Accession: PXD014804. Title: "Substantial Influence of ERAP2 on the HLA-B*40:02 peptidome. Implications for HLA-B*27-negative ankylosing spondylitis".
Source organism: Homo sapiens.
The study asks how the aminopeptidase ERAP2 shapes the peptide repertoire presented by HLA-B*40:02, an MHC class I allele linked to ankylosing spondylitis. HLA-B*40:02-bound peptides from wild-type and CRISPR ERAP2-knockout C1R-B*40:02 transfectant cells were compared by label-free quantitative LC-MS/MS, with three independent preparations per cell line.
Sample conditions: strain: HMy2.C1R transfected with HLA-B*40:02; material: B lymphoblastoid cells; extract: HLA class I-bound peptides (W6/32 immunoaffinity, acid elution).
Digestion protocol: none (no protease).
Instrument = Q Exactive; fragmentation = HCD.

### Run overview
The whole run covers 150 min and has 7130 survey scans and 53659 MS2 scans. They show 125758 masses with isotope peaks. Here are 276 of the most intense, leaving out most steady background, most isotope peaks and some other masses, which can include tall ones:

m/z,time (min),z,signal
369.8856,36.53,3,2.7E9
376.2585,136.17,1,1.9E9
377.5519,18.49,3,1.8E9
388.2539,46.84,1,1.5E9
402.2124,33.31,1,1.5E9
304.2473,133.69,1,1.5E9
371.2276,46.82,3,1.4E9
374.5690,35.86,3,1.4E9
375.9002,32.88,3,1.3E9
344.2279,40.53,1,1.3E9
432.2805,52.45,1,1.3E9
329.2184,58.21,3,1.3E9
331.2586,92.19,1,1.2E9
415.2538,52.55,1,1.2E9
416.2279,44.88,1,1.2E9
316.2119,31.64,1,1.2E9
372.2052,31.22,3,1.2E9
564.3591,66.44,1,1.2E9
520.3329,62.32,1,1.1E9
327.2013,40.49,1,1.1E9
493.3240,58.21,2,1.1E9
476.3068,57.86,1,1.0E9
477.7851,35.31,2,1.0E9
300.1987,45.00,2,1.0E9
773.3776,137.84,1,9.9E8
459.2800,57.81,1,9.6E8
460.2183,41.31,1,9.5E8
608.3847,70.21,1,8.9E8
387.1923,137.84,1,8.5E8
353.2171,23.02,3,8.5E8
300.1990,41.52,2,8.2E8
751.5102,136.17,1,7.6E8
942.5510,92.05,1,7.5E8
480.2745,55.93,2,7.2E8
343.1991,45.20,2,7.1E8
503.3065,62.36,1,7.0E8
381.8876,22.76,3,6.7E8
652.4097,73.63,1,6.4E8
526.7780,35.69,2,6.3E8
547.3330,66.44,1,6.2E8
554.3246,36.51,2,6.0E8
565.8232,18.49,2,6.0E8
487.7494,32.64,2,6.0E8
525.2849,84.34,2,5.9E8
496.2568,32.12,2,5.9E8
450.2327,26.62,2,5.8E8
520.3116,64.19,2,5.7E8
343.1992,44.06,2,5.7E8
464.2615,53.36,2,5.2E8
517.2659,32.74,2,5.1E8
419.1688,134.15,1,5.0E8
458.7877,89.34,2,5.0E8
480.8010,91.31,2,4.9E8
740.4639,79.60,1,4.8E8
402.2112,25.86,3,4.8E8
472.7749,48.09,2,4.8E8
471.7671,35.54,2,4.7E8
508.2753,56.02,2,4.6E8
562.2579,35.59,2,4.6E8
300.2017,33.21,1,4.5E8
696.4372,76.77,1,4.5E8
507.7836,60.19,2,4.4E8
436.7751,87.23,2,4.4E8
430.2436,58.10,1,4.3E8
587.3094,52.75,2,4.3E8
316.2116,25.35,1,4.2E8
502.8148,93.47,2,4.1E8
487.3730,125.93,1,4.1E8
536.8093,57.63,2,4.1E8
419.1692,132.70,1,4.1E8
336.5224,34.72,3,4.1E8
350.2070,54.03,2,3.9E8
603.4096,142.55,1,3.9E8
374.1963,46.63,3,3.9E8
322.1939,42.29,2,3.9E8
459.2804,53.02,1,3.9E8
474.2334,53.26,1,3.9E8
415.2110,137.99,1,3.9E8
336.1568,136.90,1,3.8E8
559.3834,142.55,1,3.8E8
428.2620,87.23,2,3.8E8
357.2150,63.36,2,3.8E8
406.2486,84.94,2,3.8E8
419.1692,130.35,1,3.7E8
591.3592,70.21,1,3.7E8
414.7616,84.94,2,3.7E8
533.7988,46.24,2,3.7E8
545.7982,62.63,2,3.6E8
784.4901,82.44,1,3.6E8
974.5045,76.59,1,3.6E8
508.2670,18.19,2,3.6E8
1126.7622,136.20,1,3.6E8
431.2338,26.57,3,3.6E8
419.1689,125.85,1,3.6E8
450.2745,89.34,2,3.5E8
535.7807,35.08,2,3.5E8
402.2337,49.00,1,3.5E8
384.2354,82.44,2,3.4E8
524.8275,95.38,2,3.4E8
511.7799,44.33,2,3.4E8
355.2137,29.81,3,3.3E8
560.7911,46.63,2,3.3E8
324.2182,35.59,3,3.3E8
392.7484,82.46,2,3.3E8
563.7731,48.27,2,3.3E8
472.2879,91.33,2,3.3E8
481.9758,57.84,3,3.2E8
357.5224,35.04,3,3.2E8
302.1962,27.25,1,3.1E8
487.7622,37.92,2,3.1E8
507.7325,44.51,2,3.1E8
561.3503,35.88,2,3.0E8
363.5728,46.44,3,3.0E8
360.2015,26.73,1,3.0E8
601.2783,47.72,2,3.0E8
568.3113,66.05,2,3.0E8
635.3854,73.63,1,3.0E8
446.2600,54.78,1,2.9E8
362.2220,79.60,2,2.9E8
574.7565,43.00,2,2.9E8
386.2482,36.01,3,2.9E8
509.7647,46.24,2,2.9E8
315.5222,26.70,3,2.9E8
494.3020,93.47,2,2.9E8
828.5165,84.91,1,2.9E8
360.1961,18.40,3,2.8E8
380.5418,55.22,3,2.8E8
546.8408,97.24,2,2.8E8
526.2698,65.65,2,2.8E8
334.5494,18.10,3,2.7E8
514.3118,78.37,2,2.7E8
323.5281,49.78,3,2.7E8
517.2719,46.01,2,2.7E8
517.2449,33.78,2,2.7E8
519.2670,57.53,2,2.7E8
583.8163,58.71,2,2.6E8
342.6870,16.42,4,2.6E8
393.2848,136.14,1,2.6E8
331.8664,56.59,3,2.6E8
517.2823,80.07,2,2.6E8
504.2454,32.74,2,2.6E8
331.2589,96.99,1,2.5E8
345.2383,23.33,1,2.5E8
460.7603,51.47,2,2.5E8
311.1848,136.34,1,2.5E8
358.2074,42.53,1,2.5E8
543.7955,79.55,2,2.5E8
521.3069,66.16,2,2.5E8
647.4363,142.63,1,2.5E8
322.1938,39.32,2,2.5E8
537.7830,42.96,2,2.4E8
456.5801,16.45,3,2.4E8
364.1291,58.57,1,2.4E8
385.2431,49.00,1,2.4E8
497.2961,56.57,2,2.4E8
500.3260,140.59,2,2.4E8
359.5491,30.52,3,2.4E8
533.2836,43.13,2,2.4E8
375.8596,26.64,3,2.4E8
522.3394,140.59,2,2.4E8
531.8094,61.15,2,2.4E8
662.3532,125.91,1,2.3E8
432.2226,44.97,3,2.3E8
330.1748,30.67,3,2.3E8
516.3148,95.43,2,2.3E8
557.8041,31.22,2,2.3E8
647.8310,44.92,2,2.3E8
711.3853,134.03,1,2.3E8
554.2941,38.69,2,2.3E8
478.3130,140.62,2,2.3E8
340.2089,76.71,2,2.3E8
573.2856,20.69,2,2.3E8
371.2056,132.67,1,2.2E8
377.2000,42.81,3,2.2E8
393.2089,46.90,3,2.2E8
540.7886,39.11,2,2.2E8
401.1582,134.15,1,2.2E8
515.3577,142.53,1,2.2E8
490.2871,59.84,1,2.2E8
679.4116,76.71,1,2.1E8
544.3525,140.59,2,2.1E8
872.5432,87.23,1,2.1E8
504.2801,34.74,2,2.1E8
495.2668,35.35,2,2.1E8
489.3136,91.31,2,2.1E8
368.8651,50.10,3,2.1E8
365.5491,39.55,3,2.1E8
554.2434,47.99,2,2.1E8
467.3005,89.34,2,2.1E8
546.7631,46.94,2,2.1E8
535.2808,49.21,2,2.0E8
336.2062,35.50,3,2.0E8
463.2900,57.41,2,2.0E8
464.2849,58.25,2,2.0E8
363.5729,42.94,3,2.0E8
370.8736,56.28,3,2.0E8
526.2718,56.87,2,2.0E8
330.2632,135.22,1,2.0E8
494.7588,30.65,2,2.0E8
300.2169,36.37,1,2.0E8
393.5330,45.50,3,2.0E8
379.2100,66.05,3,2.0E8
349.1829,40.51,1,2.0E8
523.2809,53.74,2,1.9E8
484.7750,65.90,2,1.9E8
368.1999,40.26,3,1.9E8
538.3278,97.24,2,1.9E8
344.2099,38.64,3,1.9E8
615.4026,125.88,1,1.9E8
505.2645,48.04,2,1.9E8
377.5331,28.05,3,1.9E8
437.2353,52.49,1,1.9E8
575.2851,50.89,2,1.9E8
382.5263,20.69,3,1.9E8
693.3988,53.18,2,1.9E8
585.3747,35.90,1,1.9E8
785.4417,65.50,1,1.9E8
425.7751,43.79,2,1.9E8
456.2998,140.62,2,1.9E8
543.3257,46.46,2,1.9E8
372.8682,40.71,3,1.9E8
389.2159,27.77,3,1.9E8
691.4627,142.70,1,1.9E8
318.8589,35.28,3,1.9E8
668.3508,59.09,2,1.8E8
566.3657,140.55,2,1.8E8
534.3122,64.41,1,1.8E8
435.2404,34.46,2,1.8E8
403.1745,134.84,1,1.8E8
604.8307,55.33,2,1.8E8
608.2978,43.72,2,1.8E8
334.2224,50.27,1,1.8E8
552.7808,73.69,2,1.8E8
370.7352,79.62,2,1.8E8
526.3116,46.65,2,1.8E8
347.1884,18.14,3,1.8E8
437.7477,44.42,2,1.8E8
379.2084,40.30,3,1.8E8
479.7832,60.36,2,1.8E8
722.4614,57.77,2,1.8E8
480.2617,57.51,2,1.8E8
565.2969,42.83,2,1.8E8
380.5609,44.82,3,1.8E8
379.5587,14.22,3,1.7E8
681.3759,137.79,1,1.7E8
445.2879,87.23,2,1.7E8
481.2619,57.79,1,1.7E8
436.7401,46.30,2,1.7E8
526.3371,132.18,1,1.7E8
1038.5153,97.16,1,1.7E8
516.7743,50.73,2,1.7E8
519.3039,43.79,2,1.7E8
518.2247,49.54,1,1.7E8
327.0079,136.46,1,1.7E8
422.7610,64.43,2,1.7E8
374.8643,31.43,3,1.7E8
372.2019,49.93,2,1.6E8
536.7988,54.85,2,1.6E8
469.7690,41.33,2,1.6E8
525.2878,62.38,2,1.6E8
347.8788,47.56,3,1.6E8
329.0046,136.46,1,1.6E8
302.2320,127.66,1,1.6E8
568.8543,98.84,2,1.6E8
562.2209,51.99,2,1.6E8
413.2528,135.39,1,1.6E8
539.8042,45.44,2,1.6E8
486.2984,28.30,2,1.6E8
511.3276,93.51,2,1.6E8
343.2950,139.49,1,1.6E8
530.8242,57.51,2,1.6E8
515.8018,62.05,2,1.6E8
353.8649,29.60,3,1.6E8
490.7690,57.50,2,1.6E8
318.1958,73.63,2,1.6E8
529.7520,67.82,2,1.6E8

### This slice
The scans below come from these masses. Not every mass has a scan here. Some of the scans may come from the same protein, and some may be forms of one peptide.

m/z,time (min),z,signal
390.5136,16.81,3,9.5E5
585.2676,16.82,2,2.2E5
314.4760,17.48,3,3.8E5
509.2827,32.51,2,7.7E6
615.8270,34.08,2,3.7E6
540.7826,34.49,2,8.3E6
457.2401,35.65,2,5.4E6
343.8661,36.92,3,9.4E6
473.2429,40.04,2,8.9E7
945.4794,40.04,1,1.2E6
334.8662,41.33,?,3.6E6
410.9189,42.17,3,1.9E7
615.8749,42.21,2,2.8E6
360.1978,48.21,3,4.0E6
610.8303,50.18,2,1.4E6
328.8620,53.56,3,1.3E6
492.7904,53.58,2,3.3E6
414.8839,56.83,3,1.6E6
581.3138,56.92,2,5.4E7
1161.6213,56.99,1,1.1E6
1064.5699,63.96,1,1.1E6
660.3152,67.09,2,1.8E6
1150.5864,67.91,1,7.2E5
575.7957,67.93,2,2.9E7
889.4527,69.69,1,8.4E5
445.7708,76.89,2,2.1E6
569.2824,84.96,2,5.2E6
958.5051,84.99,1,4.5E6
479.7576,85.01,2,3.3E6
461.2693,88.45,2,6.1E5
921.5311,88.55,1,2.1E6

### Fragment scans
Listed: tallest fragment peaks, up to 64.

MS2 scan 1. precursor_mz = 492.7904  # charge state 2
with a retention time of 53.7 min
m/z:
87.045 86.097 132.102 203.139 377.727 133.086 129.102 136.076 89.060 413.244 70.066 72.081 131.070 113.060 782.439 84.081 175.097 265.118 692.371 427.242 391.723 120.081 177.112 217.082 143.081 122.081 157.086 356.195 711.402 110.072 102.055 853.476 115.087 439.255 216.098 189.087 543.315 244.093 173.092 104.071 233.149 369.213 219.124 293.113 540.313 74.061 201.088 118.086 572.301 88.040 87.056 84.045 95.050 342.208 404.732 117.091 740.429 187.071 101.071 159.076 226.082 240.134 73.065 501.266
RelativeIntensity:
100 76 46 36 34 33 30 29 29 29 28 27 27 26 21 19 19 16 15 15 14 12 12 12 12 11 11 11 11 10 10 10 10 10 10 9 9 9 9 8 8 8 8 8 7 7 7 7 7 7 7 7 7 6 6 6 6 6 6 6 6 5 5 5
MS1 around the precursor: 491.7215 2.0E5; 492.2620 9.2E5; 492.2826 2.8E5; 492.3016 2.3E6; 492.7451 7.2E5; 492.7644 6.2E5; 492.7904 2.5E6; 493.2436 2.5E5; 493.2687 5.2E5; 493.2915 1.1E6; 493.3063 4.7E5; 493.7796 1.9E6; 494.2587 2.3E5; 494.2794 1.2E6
Peptide: KEKDPLAAL, 99%
From: E3 ubiquitin-protein ligase UBR4 (UBR4, Q5T4S7)
Ion assignments: 70.066 P immonium; 84.045 E-H2O immonium; 84.081 K-NH3 immonium; 86.097 L/I immonium; 88.040 D immonium; 102.055 E immonium; 132.102 y1+; 203.139 y2+; 240.134 b2-H2O+; 369.213 b3-NH3+; 391.723 b7++; 427.242 b8++; 501.266 b4+; 711.402 b6+; 782.439 b7+; 853.476 b8+

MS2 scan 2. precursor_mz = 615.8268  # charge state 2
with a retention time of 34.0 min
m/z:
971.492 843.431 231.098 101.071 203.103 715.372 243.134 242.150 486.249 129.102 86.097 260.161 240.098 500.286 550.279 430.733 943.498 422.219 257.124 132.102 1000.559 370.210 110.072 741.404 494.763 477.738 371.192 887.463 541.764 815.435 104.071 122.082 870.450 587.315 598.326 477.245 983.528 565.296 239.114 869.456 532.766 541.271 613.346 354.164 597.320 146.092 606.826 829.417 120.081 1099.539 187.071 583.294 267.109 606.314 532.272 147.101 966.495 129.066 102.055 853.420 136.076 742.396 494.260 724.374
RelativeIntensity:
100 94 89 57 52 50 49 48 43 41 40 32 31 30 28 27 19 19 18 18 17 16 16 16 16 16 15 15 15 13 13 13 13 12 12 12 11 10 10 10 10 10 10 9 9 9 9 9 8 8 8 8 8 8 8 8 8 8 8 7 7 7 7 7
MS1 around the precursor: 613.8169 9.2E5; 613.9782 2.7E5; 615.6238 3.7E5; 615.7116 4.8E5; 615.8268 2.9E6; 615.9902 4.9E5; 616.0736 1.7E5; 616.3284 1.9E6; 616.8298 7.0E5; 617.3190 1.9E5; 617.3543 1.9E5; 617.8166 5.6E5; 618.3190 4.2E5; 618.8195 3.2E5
Peptide: TEIRSQQQQL, 99%
From: Nucleoporin p54 (NUP54, Q7Z3B4)
Ion assignments: 86.097 L/I immonium; 101.071 Q immonium; 102.055 E immonium; 132.102 y1+; 203.103 a2+; 231.098 b2+; 242.150 y2-H2O+; 243.134 y2-NH3+; 257.124 QQ internal; 260.161 y2+; 370.210 y3-H2O+; 371.192 y3-NH3+; 422.219 b7++; 477.245 b8-H2O++; 477.738 b8-NH3++; 486.249 b8++; 500.286 b4+; 541.271 b9-H2O++; 541.764 b9-NH3++; 550.279 b9++; 565.296 y9++; 587.315 b5+; 606.826 precursor-H2O++; 715.372 b6+; 815.435 a7+; 843.431 b7+; 869.456 y7-H2O+; 870.450 y7-NH3+; 887.463 y7+; 943.498 a8+; 971.492 b8+; 983.528 y8-NH3+; 1000.559 y8+

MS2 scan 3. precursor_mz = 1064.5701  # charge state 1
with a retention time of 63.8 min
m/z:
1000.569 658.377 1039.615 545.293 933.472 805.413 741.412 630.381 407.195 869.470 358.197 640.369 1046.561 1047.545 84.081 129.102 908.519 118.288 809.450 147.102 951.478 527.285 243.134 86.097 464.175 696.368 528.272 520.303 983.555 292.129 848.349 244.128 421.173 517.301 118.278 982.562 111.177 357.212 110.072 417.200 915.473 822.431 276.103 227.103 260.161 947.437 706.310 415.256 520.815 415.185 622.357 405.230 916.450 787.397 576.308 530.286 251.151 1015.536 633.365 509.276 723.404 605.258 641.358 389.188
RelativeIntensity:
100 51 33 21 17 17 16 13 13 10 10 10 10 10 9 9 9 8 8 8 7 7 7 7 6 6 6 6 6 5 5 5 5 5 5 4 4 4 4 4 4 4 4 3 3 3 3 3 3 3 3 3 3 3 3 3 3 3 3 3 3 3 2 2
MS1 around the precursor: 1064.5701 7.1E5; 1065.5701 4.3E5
Peptide: KDSTLIM(ox)QL, 99%
From: 14-3-3 protein beta/alpha (YWHAB, P31946) (or a close relative)
Ion assignments: 84.081 K-NH3 immonium; 86.097 L/I immonium; 244.128 b2+; 260.161 y2+; 389.188 y3-H2O+; 407.195 y3+; 415.185 b4-NH3+; 415.256 STLI internal; 417.200 DSTL internal; 517.301 a5+; 527.285 b5-H2O+; 528.272 b5-NH3+; 545.293 b5+; 630.381 a6+; 633.365 y5+; 640.369 b6-H2O+; 658.377 b6+; 741.412 b7-CH4SO+; 787.397 b7-H2O+; 805.413 b7+; 869.470 b8-CH4SO+; 916.450 b8-NH3+; 933.472 b8+; 1000.569 precursor-CH4SO+; 1046.561 precursor-H2O+; 1047.545 precursor-NH3+

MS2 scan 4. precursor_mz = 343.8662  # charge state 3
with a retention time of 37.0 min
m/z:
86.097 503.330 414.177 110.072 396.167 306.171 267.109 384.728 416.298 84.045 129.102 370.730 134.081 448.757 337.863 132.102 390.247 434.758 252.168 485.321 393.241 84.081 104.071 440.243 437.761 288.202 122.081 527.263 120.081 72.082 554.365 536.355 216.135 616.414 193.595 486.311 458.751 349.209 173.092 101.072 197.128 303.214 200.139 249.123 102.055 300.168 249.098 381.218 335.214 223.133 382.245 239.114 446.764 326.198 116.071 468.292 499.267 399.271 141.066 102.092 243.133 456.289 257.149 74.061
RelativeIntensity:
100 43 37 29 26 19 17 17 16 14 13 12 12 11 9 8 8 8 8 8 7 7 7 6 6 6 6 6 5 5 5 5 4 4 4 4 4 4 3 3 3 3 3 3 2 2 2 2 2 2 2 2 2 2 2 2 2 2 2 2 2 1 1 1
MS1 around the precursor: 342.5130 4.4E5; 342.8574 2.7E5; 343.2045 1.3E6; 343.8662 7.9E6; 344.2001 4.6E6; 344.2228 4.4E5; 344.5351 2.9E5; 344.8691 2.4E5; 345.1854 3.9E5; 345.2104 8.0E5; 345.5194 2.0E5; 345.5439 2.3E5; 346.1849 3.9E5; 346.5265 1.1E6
Peptide: HEFLSKRL, 99%
From: DNA polymerase alpha subunit B (POLA2, Q14181)
Ion assignments: 84.045 E-H2O immonium; 84.081 K-NH3 immonium; 86.097 L/I immonium; 102.055 E immonium; 110.072 H immonium; 120.081 F immonium; 132.102 y1+; 200.139 y3-NH3++; 216.135 SK internal; 239.114 a2+; 249.098 b2-H2O+; 252.168 y4++; 267.109 b2+; 288.202 y2+; 337.863 precursor-H2O+++; 382.245 y6++; 396.167 b3-H2O+; 399.271 y3-NH3+; 414.177 b3+; 416.298 y3+; 437.761 y7-H2O++; 446.764 y7++; 485.321 y4-H2O+; 499.267 a4+; 503.330 y4+; 527.263 b4+; 616.414 y5+

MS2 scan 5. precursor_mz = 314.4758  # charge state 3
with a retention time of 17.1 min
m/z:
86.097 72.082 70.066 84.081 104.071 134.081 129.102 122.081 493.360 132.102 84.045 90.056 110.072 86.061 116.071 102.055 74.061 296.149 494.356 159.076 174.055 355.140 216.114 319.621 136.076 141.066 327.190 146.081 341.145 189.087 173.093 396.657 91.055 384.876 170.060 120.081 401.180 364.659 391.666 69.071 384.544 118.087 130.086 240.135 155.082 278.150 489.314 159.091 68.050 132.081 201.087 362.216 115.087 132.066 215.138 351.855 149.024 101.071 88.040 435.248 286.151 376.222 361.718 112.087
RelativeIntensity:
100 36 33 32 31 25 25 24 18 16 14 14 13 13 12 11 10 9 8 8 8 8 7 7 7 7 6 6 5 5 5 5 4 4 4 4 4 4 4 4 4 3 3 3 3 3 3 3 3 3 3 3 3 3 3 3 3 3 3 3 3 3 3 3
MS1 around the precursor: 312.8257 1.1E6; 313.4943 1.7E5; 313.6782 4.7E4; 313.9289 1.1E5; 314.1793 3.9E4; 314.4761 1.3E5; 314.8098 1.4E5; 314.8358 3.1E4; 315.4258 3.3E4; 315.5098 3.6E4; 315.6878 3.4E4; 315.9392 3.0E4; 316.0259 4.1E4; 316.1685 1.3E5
Peptide: SEHHM(ox)ATL, 85%
From: E3 ubiquitin-protein ligase UBR4 (UBR4, Q5T4S7)
Ion assignments: 74.061 T immonium; 84.045 E-H2O immonium; 86.097 L/I immonium; 102.055 E immonium; 110.072 H immonium; 132.102 y1+; 189.087 a2+; 215.138 y2-H2O+; 319.621 b5++; 355.140 b6++; 396.657 b7-H2O++

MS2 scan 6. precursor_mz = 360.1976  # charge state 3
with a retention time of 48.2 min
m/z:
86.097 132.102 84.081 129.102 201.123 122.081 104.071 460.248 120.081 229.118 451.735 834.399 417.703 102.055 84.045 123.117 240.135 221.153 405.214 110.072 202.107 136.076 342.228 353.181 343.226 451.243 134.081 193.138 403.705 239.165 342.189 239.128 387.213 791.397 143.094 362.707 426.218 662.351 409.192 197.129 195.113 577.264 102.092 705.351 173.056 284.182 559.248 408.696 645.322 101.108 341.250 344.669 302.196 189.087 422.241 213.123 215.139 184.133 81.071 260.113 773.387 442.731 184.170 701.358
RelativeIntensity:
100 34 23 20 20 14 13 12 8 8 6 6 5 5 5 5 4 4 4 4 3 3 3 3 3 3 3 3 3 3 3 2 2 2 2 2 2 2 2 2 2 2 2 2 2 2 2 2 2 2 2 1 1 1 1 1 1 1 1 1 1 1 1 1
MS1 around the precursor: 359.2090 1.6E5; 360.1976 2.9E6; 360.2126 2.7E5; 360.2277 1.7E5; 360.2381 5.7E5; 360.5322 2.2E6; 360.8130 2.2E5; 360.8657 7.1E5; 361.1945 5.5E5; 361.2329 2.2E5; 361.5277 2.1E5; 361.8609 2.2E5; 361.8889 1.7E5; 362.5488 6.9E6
Peptide: KEFKGDEIL, 99%
From: RING-type E3 ubiquitin-protein ligase PPIL2 (PPIL2, Q13356)
Ion assignments: 84.045 E-H2O immonium; 84.081 K-NH3 immonium; 86.097 L/I immonium; 101.108 a1+; 102.055 E immonium; 120.081 F immonium; 132.102 y1+; 173.056 GD internal; 240.135 b2-H2O+; 344.669 b6-NH3++; 353.181 b6++; 405.214 b3+; 408.696 b7-H2O++; 409.192 b7-NH3++; 417.703 b7++; 705.351 b6+; 834.399 b7+

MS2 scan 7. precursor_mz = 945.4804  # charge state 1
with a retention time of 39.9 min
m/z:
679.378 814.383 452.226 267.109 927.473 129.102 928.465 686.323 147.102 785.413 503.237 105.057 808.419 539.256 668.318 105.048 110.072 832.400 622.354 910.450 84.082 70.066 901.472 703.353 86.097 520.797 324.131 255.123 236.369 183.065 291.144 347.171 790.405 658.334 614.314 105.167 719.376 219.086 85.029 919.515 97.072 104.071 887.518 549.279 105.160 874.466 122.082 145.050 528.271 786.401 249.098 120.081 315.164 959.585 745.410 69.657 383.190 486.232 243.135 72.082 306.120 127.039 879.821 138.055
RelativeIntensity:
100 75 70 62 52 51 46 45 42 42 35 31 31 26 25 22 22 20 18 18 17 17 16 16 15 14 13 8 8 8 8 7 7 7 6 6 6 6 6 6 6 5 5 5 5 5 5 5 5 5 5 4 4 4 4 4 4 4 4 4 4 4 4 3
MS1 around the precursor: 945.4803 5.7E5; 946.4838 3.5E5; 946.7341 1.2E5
Peptide: HEGKSFQL, 99%
From: Ras association domain-containing protein 4 (RASSF4, Q9H2L5)
Ion assignments: 84.082 K-NH3 immonium; 86.097 L/I immonium; 110.072 H immonium; 120.081 F immonium; 267.109 b2+; 315.164 EGK internal; 324.131 b3+; 452.226 b4+; 539.256 b5+; 622.354 y5+; 658.334 a6+; 668.318 b6-H2O+; 679.378 y6+; 686.323 b6+; 790.405 y7-H2O+; 808.419 y7+; 814.383 b7+; 927.473 precursor-H2O+

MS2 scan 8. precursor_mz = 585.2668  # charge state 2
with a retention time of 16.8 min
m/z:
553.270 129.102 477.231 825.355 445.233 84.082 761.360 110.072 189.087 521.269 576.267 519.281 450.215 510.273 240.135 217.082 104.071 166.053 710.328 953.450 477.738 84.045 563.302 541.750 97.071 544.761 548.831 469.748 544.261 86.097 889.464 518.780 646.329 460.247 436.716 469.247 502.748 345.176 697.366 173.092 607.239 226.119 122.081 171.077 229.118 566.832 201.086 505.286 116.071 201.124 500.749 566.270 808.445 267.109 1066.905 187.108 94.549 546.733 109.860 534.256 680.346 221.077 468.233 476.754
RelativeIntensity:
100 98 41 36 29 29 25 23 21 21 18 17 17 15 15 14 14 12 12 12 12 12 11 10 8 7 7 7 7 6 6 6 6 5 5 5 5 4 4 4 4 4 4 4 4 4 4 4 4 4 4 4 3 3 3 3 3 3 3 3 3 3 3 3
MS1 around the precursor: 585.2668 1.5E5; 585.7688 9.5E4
Peptide: SEKMLGSRDM(ox), 95%
From: Fibrocystin (PKHD1, P08F94)
Ion assignments: 84.045 E-H2O immonium; 84.082 K-NH3 immonium; 86.097 L/I immonium; 166.053 y1+; 189.087 a2+; 217.082 b2+; 345.176 b3+; 436.716 b8-NH3++; 445.233 b8++; 468.233 y8-H2O++; 477.231 y8++; 502.748 b9++; 541.750 y9++; 553.270 precursor-CH4SO++; 576.267 precursor-H2O++; 646.329 b6+; 761.360 y7-CH4SO+; 825.355 y7+; 889.464 b8+; 953.450 y8+

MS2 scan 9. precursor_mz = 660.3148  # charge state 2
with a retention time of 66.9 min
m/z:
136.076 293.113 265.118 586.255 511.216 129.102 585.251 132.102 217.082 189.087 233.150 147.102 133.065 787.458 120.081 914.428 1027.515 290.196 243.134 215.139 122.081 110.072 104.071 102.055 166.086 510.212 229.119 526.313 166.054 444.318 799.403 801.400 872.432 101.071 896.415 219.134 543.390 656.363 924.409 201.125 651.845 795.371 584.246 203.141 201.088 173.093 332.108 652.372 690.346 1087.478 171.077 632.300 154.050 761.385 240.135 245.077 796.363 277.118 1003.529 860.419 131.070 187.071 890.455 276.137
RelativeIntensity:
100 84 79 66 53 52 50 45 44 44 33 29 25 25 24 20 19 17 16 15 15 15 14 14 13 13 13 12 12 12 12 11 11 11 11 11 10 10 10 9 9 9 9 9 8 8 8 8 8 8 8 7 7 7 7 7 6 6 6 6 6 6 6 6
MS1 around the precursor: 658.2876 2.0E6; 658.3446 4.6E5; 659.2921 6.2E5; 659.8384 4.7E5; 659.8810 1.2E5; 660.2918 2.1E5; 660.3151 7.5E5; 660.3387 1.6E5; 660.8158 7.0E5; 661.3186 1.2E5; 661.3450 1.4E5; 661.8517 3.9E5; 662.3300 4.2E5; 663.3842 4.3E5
Peptide: YEIDM(ox)KQYTL, 99%
From: Citron Rho-interacting kinase (CIT, O14578)
Ion assignments: 101.071 Q immonium; 102.055 E immonium; 132.102 y1+; 136.076 Y immonium; 201.125 ID-CO internal; 215.139 y2-H2O+; 229.119 ID internal; 233.150 y2+; 243.134 EI internal; 265.118 a2+; 276.137 M(ox)K internal; 293.113 b2+; 586.255 b9-NH3++; 652.372 y5+; 796.363 b6+; 799.403 y6+; 860.419 b7-CH4SO+; 896.415 y7-H2O+; 914.428 y7+; 924.409 b7+; 1027.515 y8+; 1087.478 b8+

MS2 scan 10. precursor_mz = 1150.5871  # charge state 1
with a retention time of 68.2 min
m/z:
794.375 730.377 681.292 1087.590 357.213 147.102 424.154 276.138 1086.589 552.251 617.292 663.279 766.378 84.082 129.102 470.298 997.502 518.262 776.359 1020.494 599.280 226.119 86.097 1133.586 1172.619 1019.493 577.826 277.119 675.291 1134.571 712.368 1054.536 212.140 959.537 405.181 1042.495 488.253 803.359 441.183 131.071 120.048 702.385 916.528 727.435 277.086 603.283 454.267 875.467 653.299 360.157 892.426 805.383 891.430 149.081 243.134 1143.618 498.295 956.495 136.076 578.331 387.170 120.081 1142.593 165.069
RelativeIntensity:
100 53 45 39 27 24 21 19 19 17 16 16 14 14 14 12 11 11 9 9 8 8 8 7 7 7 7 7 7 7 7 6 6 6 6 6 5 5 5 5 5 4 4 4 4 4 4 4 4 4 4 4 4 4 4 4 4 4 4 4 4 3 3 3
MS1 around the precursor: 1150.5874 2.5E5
Peptide: FEM(ox)KELPQL, 99%
From: E3 ubiquitin-protein ligase UBR4 (UBR4, Q5T4S7)
Ion assignments: 84.082 K-NH3 immonium; 86.097 L/I immonium; 120.081 F immonium; 277.119 b2+; 357.213 y3+; 360.157 b3-CH4SO+; 387.170 EM(ox)K-H2O internal; 405.181 EM(ox)K internal; 424.154 b3+; 470.298 y4+; 488.253 b4-CH4SO+; 518.262 M(ox)KEL internal; 552.251 b4+; 617.292 b5-CH4SO+; 653.299 a5+; 663.279 b5-H2O+; 681.292 b5+; 727.435 y6+; 730.377 b6-CH4SO+; 766.378 a6+; 776.359 b6-H2O+; 794.375 b6+; 891.430 b7+; 892.426 b7+ isotope; 1019.493 b8+; 1020.494 b8+ isotope; 1086.589 precursor-CH4SO+

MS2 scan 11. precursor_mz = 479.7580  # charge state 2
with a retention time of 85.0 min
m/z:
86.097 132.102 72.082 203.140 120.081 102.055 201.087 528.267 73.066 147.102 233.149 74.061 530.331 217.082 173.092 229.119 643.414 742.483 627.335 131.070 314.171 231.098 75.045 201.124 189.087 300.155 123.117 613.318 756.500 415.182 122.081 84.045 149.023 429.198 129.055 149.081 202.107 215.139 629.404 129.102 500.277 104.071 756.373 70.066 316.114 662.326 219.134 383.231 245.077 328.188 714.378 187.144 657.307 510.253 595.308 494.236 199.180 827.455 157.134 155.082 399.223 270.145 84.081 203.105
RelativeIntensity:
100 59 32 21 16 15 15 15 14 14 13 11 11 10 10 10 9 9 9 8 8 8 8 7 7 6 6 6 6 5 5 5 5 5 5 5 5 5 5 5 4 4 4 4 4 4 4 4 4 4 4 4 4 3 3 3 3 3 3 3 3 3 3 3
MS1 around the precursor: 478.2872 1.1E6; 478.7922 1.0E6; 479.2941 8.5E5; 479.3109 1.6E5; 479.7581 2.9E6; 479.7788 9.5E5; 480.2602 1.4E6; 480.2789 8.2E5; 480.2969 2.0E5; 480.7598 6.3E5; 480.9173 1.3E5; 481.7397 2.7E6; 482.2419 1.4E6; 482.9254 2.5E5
Peptide: VEADLVEAL, 90%
From: Heterogeneous nuclear ribonucleoprotein L (HNRNPL, P14866) (or a close relative)
Ion assignments: 72.082 V immonium; 84.045 E-H2O immonium; 86.097 L/I immonium; 102.055 E immonium; 132.102 y1+; 173.092 EA-CO internal; 201.087 EA internal; 201.124 a2+; 203.140 y2+; 229.119 b2+; 300.155 b3+; 314.171 y3-H2O+; 316.114 EAD internal; 328.188 DLV internal; 399.223 ADLV internal; 415.182 b4+; 429.198 EADL internal; 510.253 b5-H2O+; 528.267 b5+; 627.335 b6+; 756.373 b7+

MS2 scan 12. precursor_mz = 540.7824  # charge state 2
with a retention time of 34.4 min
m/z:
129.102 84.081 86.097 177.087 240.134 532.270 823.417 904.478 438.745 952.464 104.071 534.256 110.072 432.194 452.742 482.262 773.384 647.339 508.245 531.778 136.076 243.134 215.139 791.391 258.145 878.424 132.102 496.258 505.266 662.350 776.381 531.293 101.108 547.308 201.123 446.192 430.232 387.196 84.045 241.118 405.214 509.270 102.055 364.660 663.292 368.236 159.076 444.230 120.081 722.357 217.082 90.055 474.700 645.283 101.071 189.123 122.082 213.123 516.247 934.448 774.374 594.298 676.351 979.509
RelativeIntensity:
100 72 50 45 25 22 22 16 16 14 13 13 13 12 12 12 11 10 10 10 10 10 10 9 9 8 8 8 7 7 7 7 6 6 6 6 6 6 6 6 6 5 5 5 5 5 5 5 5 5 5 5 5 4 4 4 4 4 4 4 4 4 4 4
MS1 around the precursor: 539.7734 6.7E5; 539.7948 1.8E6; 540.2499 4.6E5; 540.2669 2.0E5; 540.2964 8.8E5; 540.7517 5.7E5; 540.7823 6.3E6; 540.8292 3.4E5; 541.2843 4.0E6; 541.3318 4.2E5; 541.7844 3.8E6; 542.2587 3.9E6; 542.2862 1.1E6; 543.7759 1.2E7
Peptide: KEFEKEISA, 99%
From: Centromere-associated protein E (CENPE, Q02224)
Ion assignments: 84.045 E-H2O immonium; 84.081 K-NH3 immonium; 86.097 L/I immonium; 90.055 y1+; 101.108 a1+; 102.055 E immonium; 120.081 F immonium; 159.076 y2-H2O+; 177.087 y2+; 201.123 IS internal; 215.139 EI-CO internal; 240.134 b2-H2O+; 241.118 b2-NH3+; 243.134 EI internal; 258.145 b2+; 405.214 b3+; 444.230 b7-NH3++; 452.742 b7++; 496.258 b8++; 516.247 b4-H2O+; 531.778 precursor-H2O++; 532.270 precursor-NH3++; 534.256 b4+; 547.308 y5+; 662.350 b5+; 676.351 y6+; 773.384 b6-H2O+; 774.374 b6-NH3+; 791.391 b6+; 823.417 y7+; 904.478 b7+; 934.448 y8-H2O+; 952.464 y8+

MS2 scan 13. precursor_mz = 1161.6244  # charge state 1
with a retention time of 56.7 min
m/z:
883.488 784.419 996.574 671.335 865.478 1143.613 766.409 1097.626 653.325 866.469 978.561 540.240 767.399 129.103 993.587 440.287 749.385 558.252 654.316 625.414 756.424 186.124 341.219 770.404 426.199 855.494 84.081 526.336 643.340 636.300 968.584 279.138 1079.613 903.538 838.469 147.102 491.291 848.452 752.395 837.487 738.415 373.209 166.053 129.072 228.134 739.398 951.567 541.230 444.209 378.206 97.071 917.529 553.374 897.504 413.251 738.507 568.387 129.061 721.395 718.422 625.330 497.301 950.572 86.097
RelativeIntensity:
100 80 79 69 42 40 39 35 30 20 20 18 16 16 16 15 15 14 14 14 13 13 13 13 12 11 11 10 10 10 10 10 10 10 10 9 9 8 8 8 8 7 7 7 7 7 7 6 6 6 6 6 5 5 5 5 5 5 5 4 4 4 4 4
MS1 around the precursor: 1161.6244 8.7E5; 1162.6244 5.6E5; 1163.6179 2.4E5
Peptide: EEGKNIIVIM(ox), 99%
From: E3 ubiquitin-protein ligase UBR4 (UBR4, Q5T4S7)
Ion assignments: 84.081 K-NH3 immonium; 86.097 L/I immonium; 166.053 y1+; 186.124 GK internal; 228.134 NI internal; 279.138 y2+; 341.219 NII internal; 378.206 y3+; 413.251 GKNI internal; 440.287 NIIV internal; 444.209 b4+; 491.291 y4+; 540.240 b5-H2O+; 541.230 b5-NH3+; 558.252 b5+; 643.340 a6+; 653.325 b6-H2O+; 654.316 b6-NH3+; 671.335 b6+; 718.422 y6+; 756.424 a7+; 766.409 b7-H2O+; 767.399 b7-NH3+; 784.419 b7+; 855.494 a8+; 865.478 b8-H2O+; 866.469 b8-NH3+; 883.488 b8+; 903.538 y8+; 968.584 a9+; 978.561 b9-H2O+; 996.574 b9+; 1097.626 precursor-CH4SO+; 1143.613 precursor-H2O+

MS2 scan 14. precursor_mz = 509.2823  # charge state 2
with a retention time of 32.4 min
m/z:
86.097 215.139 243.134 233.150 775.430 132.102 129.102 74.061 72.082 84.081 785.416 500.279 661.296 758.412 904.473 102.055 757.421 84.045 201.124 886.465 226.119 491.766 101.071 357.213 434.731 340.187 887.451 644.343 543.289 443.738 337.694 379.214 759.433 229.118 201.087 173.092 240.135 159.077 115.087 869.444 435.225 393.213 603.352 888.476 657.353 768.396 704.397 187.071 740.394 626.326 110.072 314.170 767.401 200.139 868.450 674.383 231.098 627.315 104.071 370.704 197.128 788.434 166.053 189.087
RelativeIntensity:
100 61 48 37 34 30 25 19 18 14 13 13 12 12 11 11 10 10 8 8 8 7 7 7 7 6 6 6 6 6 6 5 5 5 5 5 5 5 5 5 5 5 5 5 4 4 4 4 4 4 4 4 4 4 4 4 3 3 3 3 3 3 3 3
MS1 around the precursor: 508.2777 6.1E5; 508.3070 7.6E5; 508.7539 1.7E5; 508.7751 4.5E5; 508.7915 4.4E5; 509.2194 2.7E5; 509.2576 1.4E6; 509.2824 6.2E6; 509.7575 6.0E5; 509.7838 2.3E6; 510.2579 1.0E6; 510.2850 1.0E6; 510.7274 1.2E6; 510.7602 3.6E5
Peptide: LEAKNTQTL, 99%
From: Centromere-associated protein E (CENPE, Q02224)
Ion assignments: 74.061 T immonium; 84.045 E-H2O immonium; 84.081 K-NH3 immonium; 86.097 L/I immonium; 101.071 Q immonium; 102.055 E immonium; 132.102 y1+; 173.092 EA-CO internal; 200.139 AK internal; 201.087 EA internal; 215.139 a2+; 233.150 y2+; 243.134 b2+; 314.170 b3+; 379.214 y7-H2O++; 393.213 b7++; 434.731 b8-H2O++; 435.225 b8-NH3++; 443.738 b8++; 500.279 precursor-H2O++; 657.353 b6+; 704.397 y6+; 757.421 y7-H2O+; 767.401 b7-H2O+; 768.396 b7-NH3+; 775.430 y7+; 785.416 b7+; 868.450 b8-H2O+; 869.444 b8-NH3+; 886.465 b8+; 887.451 y8-NH3+; 904.473 y8+

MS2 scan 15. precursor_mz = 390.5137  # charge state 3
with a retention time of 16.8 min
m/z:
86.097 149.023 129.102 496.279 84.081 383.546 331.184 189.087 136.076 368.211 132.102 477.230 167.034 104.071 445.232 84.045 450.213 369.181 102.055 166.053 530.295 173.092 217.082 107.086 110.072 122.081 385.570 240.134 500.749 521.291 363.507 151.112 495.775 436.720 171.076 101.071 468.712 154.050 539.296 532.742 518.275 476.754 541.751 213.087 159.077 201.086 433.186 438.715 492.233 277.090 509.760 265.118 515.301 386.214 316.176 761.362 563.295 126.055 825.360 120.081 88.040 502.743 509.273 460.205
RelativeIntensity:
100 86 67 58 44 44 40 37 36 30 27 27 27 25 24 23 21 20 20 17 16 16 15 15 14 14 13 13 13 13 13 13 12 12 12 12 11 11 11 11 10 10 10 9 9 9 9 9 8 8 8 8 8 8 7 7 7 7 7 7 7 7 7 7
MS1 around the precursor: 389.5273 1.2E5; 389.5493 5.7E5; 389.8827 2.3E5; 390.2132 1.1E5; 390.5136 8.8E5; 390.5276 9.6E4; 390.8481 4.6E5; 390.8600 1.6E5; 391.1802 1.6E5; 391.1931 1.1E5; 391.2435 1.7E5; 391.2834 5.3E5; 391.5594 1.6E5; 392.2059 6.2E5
The same neutral mass as scan 8, in a different charge state and at about the same time. Shared peaks include that scan's b2+, b8++, b9++, y1+, y7+, y8++ and y9++.
Peptide: SEKMLGSRDM(ox), 95%
From: Fibrocystin (PKHD1, P08F94)
Ion assignments: 84.045 E-H2O immonium; 84.081 K-NH3 immonium; 86.097 L/I immonium; 88.040 D immonium; 102.055 E immonium; 166.053 y1+; 173.092 b3++; 189.087 a2+; 217.082 b2+; 369.181 precursor-CH4SO+++; 436.720 b8-NH3++; 445.232 b8++; 468.712 y8-NH3++; 477.230 y8++; 502.743 b9++; 532.742 y9-H2O++; 541.751 y9++; 761.362 y7-CH4SO+; 825.360 y7+

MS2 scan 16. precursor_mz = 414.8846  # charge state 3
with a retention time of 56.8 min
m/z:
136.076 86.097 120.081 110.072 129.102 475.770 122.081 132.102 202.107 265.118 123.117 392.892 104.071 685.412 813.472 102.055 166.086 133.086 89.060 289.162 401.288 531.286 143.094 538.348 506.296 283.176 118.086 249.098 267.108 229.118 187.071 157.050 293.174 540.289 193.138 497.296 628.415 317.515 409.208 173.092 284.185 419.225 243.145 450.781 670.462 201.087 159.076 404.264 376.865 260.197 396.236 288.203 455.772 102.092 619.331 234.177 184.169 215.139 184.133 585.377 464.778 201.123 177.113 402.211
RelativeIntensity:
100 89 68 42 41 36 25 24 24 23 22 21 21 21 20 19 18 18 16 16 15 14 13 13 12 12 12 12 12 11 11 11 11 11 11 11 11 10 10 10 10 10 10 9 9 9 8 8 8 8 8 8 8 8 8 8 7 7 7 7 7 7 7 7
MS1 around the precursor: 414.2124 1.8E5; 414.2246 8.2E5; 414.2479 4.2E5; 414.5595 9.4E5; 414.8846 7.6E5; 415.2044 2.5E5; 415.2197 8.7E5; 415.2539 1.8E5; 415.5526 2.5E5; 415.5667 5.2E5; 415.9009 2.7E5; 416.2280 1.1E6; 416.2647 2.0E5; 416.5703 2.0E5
Peptide: YEHQFHLRL, 99%
From: Rab GTPase-binding effector protein 1 (RABEP1, Q15276)
Ion assignments: 86.097 L/I immonium; 102.055 E immonium; 110.072 H immonium; 120.081 F immonium; 132.102 y1+; 136.076 Y immonium; 249.098 EH-H2O internal; 265.118 a2+; 267.108 EH internal; 288.203 y2+; 317.515 y7+++; 401.288 y3+; 409.208 precursor-NH3+++; 475.770 y7++; 531.286 y8-H2O++; 538.348 y4+; 540.289 y8++; 685.412 y5+; 813.472 y6+

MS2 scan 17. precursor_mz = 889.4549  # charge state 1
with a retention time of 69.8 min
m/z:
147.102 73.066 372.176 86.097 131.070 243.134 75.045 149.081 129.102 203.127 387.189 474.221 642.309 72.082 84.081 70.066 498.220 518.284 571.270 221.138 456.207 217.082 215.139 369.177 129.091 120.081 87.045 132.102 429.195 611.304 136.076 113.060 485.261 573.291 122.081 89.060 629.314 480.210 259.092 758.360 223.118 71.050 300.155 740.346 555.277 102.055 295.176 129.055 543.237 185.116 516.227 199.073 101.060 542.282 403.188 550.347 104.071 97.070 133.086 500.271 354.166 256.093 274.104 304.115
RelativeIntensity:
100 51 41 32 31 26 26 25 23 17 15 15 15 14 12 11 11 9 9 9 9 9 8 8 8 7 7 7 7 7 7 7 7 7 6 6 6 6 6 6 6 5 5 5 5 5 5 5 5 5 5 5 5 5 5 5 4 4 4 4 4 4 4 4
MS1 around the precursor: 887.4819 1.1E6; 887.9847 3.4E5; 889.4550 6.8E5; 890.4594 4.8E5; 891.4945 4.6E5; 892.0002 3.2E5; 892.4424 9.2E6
Peptide: IEELGSEL, 95%
From: DNA polymerase alpha subunit B (POLA2, Q14181)
Ion assignments: 86.097 L/I immonium; 102.055 E immonium; 132.102 y1+; 215.139 a2+; 243.134 b2+; 256.093 GSE-H2O internal; 274.104 GSE internal; 300.155 ELG internal; 372.176 b3+; 387.189 y4-H2O+; 429.195 EELG internal; 485.261 b4+; 500.271 y5-H2O+; 518.284 y5+; 542.282 b5+; 611.304 b6-H2O+; 629.314 b6+; 740.346 b7-H2O+; 758.360 b7+

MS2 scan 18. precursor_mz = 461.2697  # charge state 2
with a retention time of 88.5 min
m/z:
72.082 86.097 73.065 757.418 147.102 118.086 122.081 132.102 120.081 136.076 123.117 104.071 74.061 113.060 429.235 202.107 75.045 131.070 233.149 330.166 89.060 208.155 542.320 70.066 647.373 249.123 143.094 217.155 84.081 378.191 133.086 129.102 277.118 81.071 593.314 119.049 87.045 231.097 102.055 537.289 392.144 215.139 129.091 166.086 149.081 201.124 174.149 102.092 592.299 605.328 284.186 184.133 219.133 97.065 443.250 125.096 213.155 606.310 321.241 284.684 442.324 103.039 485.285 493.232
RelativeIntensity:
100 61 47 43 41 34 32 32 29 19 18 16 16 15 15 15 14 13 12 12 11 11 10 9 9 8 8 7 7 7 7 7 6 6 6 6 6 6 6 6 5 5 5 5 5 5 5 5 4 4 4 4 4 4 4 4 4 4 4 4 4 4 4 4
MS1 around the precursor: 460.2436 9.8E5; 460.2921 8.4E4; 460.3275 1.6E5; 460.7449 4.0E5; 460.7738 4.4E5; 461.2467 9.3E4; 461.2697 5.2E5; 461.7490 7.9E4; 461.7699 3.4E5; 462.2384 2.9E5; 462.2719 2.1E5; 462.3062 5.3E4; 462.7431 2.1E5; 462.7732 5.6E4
Peptide: TEVVIYVV, 99%
From: Nucleoporin p54 (NUP54, Q7Z3B4)
Ion assignments: 72.082 V immonium; 74.061 a1+; 86.097 L/I immonium; 102.055 E immonium; 118.086 y1+; 136.076 Y immonium; 217.155 y2+; 231.097 b2+; 330.166 b3+; 429.235 b4+; 542.320 b5+

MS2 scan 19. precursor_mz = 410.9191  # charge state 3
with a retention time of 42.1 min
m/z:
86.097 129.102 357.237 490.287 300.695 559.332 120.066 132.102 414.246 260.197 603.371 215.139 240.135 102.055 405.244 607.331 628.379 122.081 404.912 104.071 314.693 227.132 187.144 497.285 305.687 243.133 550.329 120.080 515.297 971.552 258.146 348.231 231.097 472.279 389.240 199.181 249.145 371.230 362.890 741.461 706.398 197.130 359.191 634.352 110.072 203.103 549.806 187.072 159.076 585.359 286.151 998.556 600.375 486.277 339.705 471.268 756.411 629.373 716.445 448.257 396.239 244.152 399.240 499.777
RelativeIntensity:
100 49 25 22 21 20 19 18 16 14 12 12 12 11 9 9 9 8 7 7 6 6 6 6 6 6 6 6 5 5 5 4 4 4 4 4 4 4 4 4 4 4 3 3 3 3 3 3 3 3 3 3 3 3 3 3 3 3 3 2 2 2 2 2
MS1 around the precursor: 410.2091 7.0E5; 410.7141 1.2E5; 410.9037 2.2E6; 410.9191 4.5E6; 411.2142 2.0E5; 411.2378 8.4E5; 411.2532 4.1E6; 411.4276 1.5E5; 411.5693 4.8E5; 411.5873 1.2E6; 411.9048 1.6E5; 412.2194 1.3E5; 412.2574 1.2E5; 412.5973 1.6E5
Peptide: REKTLITEKL, 99%
From: Centromere-associated protein E (CENPE, Q02224)
Ion assignments: 86.097 L/I immonium; 102.055 E immonium; 132.102 y1+; 187.144 TL-CO internal; 197.130 TL-H2O internal; 203.103 TE-CO internal; 215.139 TL internal; 231.097 TE internal; 240.135 EK-H2O internal; 249.145 b4-H2O++; 258.146 EK internal; 260.197 y2+; 286.151 b2+; 305.687 b5-H2O++; 314.693 b5++; 359.191 EKT internal; 371.230 y3-H2O+; 389.240 y3+; 396.239 b3-H2O+; 404.912 precursor-H2O+++; 405.244 precursor-NH3+++; 414.246 b3+; 472.279 y4-H2O+; 486.277 b8++; 490.287 y4+; 497.285 b4-H2O+; 515.297 b4+; 550.329 b9++; 585.359 y5-H2O+; 603.371 y5+; 628.379 b5+; 741.461 b6+; 971.552 b8+

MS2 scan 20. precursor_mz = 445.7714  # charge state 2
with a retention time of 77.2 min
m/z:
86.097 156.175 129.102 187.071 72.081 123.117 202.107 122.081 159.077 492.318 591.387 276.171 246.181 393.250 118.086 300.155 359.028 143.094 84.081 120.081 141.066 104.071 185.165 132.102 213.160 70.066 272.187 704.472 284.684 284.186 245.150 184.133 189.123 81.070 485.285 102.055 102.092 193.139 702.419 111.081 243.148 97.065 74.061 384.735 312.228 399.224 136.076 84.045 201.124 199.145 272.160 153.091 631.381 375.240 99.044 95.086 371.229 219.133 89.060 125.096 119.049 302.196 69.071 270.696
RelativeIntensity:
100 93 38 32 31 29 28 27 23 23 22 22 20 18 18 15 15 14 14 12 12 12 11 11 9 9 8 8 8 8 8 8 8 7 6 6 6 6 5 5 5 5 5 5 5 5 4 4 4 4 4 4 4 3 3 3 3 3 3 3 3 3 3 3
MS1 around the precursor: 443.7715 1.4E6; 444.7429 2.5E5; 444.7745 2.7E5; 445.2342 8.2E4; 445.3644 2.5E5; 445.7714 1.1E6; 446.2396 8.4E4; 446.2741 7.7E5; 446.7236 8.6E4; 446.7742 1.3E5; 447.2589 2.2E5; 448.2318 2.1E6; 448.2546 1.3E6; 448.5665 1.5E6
Peptide: GEIVVFKV, 99%
From: Signal peptidase complex catalytic subunit SEC11C (SEC11C, Q9BY50)
Ion assignments: 72.081 V immonium; 84.045 E-H2O immonium; 84.081 K-NH3 immonium; 86.097 L/I immonium; 102.055 E immonium; 118.086 y1+; 120.081 F immonium; 159.077 a2+; 187.071 b2+; 246.181 y2+; 272.160 a3+; 300.155 b3+; 312.228 IVV internal; 371.229 a4+; 375.240 y3-H2O+; 393.250 y3+; 399.224 b4+; 492.318 y4+; 591.387 y5+; 704.472 y6+

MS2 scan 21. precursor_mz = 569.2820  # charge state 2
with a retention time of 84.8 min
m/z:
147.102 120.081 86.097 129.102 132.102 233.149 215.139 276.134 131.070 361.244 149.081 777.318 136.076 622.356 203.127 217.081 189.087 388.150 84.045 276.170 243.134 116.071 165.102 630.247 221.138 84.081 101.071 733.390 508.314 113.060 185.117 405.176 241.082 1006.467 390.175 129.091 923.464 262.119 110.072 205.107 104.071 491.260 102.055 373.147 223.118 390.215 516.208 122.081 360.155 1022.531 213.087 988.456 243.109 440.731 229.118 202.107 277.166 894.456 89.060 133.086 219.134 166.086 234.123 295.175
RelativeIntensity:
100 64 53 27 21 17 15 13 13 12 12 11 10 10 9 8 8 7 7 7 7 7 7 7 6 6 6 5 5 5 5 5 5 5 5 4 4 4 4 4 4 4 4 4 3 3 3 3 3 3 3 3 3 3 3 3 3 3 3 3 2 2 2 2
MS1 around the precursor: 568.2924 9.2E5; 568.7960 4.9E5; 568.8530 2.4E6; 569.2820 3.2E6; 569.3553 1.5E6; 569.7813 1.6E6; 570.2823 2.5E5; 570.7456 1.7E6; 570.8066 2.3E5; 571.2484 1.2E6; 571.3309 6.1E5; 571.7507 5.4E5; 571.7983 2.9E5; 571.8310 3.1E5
Peptide: (pyro)-QEFQNFKTL, 99%
From: Centromere-associated protein E (CENPE, Q02224)
Ion assignments: 84.045 a1+; 84.081 K-NH3 immonium; 86.097 L/I immonium; 101.071 Q immonium; 102.055 E immonium; 120.081 F immonium; 132.102 y1+; 213.087 a2+; 215.139 y2-H2O+; 233.149 y2+; 234.123 NF-CO internal; 241.082 b2+; 243.109 QN internal; 262.119 NF internal; 276.134 FQ internal; 276.170 FK internal; 360.155 a3+; 361.244 y3+; 388.150 b3+; 390.175 FQN internal; 390.215 NFK internal; 405.176 EFQ internal; 440.731 y7-NH3++; 491.260 NFKT internal; 508.314 y4+; 516.208 b4+; 622.356 y5+; 630.247 b5+; 733.390 y6-NH3+; 777.318 b6+; 988.456 b8-H2O+; 1006.467 b8+

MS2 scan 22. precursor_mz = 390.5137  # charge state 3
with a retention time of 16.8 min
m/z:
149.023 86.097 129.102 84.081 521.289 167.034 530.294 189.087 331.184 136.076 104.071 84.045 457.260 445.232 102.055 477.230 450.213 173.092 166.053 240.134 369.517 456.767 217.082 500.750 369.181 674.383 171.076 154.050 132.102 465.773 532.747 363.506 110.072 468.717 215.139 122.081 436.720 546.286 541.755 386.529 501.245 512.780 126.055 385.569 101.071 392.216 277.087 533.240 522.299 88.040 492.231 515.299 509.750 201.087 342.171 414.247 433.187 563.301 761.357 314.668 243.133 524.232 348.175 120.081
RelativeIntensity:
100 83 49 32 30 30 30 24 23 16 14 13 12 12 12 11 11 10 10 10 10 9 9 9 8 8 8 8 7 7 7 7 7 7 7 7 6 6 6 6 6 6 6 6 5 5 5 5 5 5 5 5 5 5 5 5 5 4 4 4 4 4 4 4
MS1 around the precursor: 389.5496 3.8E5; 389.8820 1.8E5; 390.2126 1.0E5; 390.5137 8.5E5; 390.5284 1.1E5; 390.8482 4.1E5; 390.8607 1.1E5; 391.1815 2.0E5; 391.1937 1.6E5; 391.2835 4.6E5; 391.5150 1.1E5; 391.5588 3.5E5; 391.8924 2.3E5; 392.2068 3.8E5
The same precursor as scan 15 and at about the same time. The peaks in common include that scan's b2+, b3++, b8++, y1+, y8++ and y9++.
Peptide: SEKMLGSRDM(ox), 95%
From: Fibrocystin (PKHD1, P08F94)
Ion assignments: 84.045 E-H2O immonium; 84.081 K-NH3 immonium; 86.097 L/I immonium; 88.040 D immonium; 102.055 E immonium; 166.053 y1+; 173.092 b3++; 189.087 a2+; 217.082 b2+; 369.181 precursor-CH4SO+++; 369.517 precursor-CH4SO+++ isotope; 414.247 LGSR internal; 436.720 b8-NH3++; 445.232 b8++; 468.717 y8-NH3++; 477.230 y8++; 509.750 y9-CH4SO++; 532.747 y9-H2O++; 533.240 y9-NH3++; 541.755 y9++; 761.357 y7-CH4SO+

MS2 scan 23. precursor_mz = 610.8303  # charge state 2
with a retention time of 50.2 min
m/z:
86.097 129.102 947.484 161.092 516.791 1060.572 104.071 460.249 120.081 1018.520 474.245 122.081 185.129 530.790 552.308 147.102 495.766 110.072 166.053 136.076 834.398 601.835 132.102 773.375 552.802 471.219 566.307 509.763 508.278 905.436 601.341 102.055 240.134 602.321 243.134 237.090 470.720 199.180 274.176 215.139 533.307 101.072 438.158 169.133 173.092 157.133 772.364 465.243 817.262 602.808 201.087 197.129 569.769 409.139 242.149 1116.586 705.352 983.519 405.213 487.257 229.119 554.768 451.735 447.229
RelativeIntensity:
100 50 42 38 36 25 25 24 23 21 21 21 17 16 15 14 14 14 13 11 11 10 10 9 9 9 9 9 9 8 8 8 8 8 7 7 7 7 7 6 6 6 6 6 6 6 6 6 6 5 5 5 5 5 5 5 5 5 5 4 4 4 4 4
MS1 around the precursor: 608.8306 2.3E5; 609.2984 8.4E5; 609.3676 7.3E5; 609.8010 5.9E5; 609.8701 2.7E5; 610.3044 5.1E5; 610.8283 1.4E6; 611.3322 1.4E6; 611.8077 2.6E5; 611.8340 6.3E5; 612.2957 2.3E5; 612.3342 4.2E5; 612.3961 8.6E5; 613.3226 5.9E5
Relative to scan 6, this peptide measures about 142.08 Da heavier. Recurring here: that scan's b3+, b6+ and b7+. Shifted by that mass: that scan's y1+ to 274.176 (y3+ here).
Peptide: KEFKGDEILAA, 99%
From: RING-type E3 ubiquitin-protein ligase PPIL2 (PPIL2, Q13356)
Ion assignments: 86.097 L/I immonium; 102.055 E immonium; 120.081 F immonium; 157.133 LA-CO internal; 161.092 y2+; 185.129 LA internal; 215.139 EI-CO internal; 240.134 b2-H2O+; 243.134 EI internal; 274.176 y3+; 405.213 b3+; 465.243 b8-H2O++; 474.245 b8++; 530.790 b9++; 533.307 b4+; 566.307 b10++; 602.321 precursor-NH3++; 705.352 b6+; 834.398 b7+; 947.484 b8+; 1060.572 b9+

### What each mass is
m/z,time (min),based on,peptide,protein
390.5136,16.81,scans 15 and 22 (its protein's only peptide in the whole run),SEKMLGSRDM(ox),PKHD1 (rests on one peptide)
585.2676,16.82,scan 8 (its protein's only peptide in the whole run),SEKMLGSRDM(ox),PKHD1 (rests on one peptide)
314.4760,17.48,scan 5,SEHHM(ox)ATL,UBR4
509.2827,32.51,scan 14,LEAKNTQTL,CENPE
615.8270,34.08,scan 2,TEIRSQQQQL,NUP54
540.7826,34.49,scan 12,KEFEKEISA,CENPE
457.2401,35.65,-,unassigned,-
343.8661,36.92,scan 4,HEFLSKRL,POLA2
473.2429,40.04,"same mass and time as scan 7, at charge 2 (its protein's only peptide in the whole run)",HEGKSFQL,RASSF4 (rests on one peptide)
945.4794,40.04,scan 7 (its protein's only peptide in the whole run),HEGKSFQL,RASSF4 (rests on one peptide)
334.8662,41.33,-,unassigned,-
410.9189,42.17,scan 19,REKTLITEKL,CENPE
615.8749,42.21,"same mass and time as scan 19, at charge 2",REKTLITEKL,CENPE
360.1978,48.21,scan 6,KEFKGDEIL,PPIL2
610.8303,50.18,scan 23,KEFKGDEILAA,PPIL2
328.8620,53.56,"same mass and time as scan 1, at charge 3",KEKDPLAAL,UBR4
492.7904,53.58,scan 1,KEKDPLAAL,UBR4
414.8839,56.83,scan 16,YEHQFHLRL,RABEP1
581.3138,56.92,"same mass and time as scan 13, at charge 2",EEGKNIIVIM(ox),UBR4
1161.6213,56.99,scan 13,EEGKNIIVIM(ox),UBR4
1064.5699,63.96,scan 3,KDSTLIM(ox)QL,YWHAB (or a close relative)
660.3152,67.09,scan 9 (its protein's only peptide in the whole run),YEIDM(ox)KQYTL,CIT (rests on one peptide)
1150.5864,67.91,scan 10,FEM(ox)KELPQL,UBR4
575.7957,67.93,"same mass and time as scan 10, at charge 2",FEM(ox)KELPQL,UBR4
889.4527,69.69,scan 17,IEELGSEL,POLA2
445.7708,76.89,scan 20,GEIVVFKV,SEC11C
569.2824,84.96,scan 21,(pyro)-QEFQNFKTL,CENPE
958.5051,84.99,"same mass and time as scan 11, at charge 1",VEADLVEAL,HNRNPL (or a close relative)
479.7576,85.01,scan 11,VEADLVEAL,HNRNPL (or a close relative)
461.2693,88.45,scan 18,TEVVIYVV,NUP54
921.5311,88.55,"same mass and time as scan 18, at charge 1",TEVVIYVV,NUP54

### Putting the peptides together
- Scans 1, 5, 10 and 13: 4 peptides of E3 ubiquitin-protein ligase UBR4 (UBR4, Q5T4S7). These scans cover residues 44-52, 434-442, 679-686 and 2055-2064 of its 5183 residues.
- Scans 2 and 18: 2 peptides of Nucleoporin p54 (NUP54, Q7Z3B4). These scans cover residues 200-209 and 238-245 of its 507 residues.
- Scans 4 and 17: 2 peptides of DNA polymerase alpha subunit B (POLA2, Q14181). These scans cover residues 67-74 and 224-231 of its 598 residues.
- Scans 6 and 23: 2 peptides of RING-type E3 ubiquitin-protein ligase PPIL2 (PPIL2, Q13356). These scans cover residues 213-223 of its 520 residues.
- Scans 12, 14, 19 and 21: 4 peptides of Centromere-associated protein E (CENPE, Q02224). These scans cover residues 817-825, 908-917, 1021-1029 and 2476-2484 of its 2701 residues.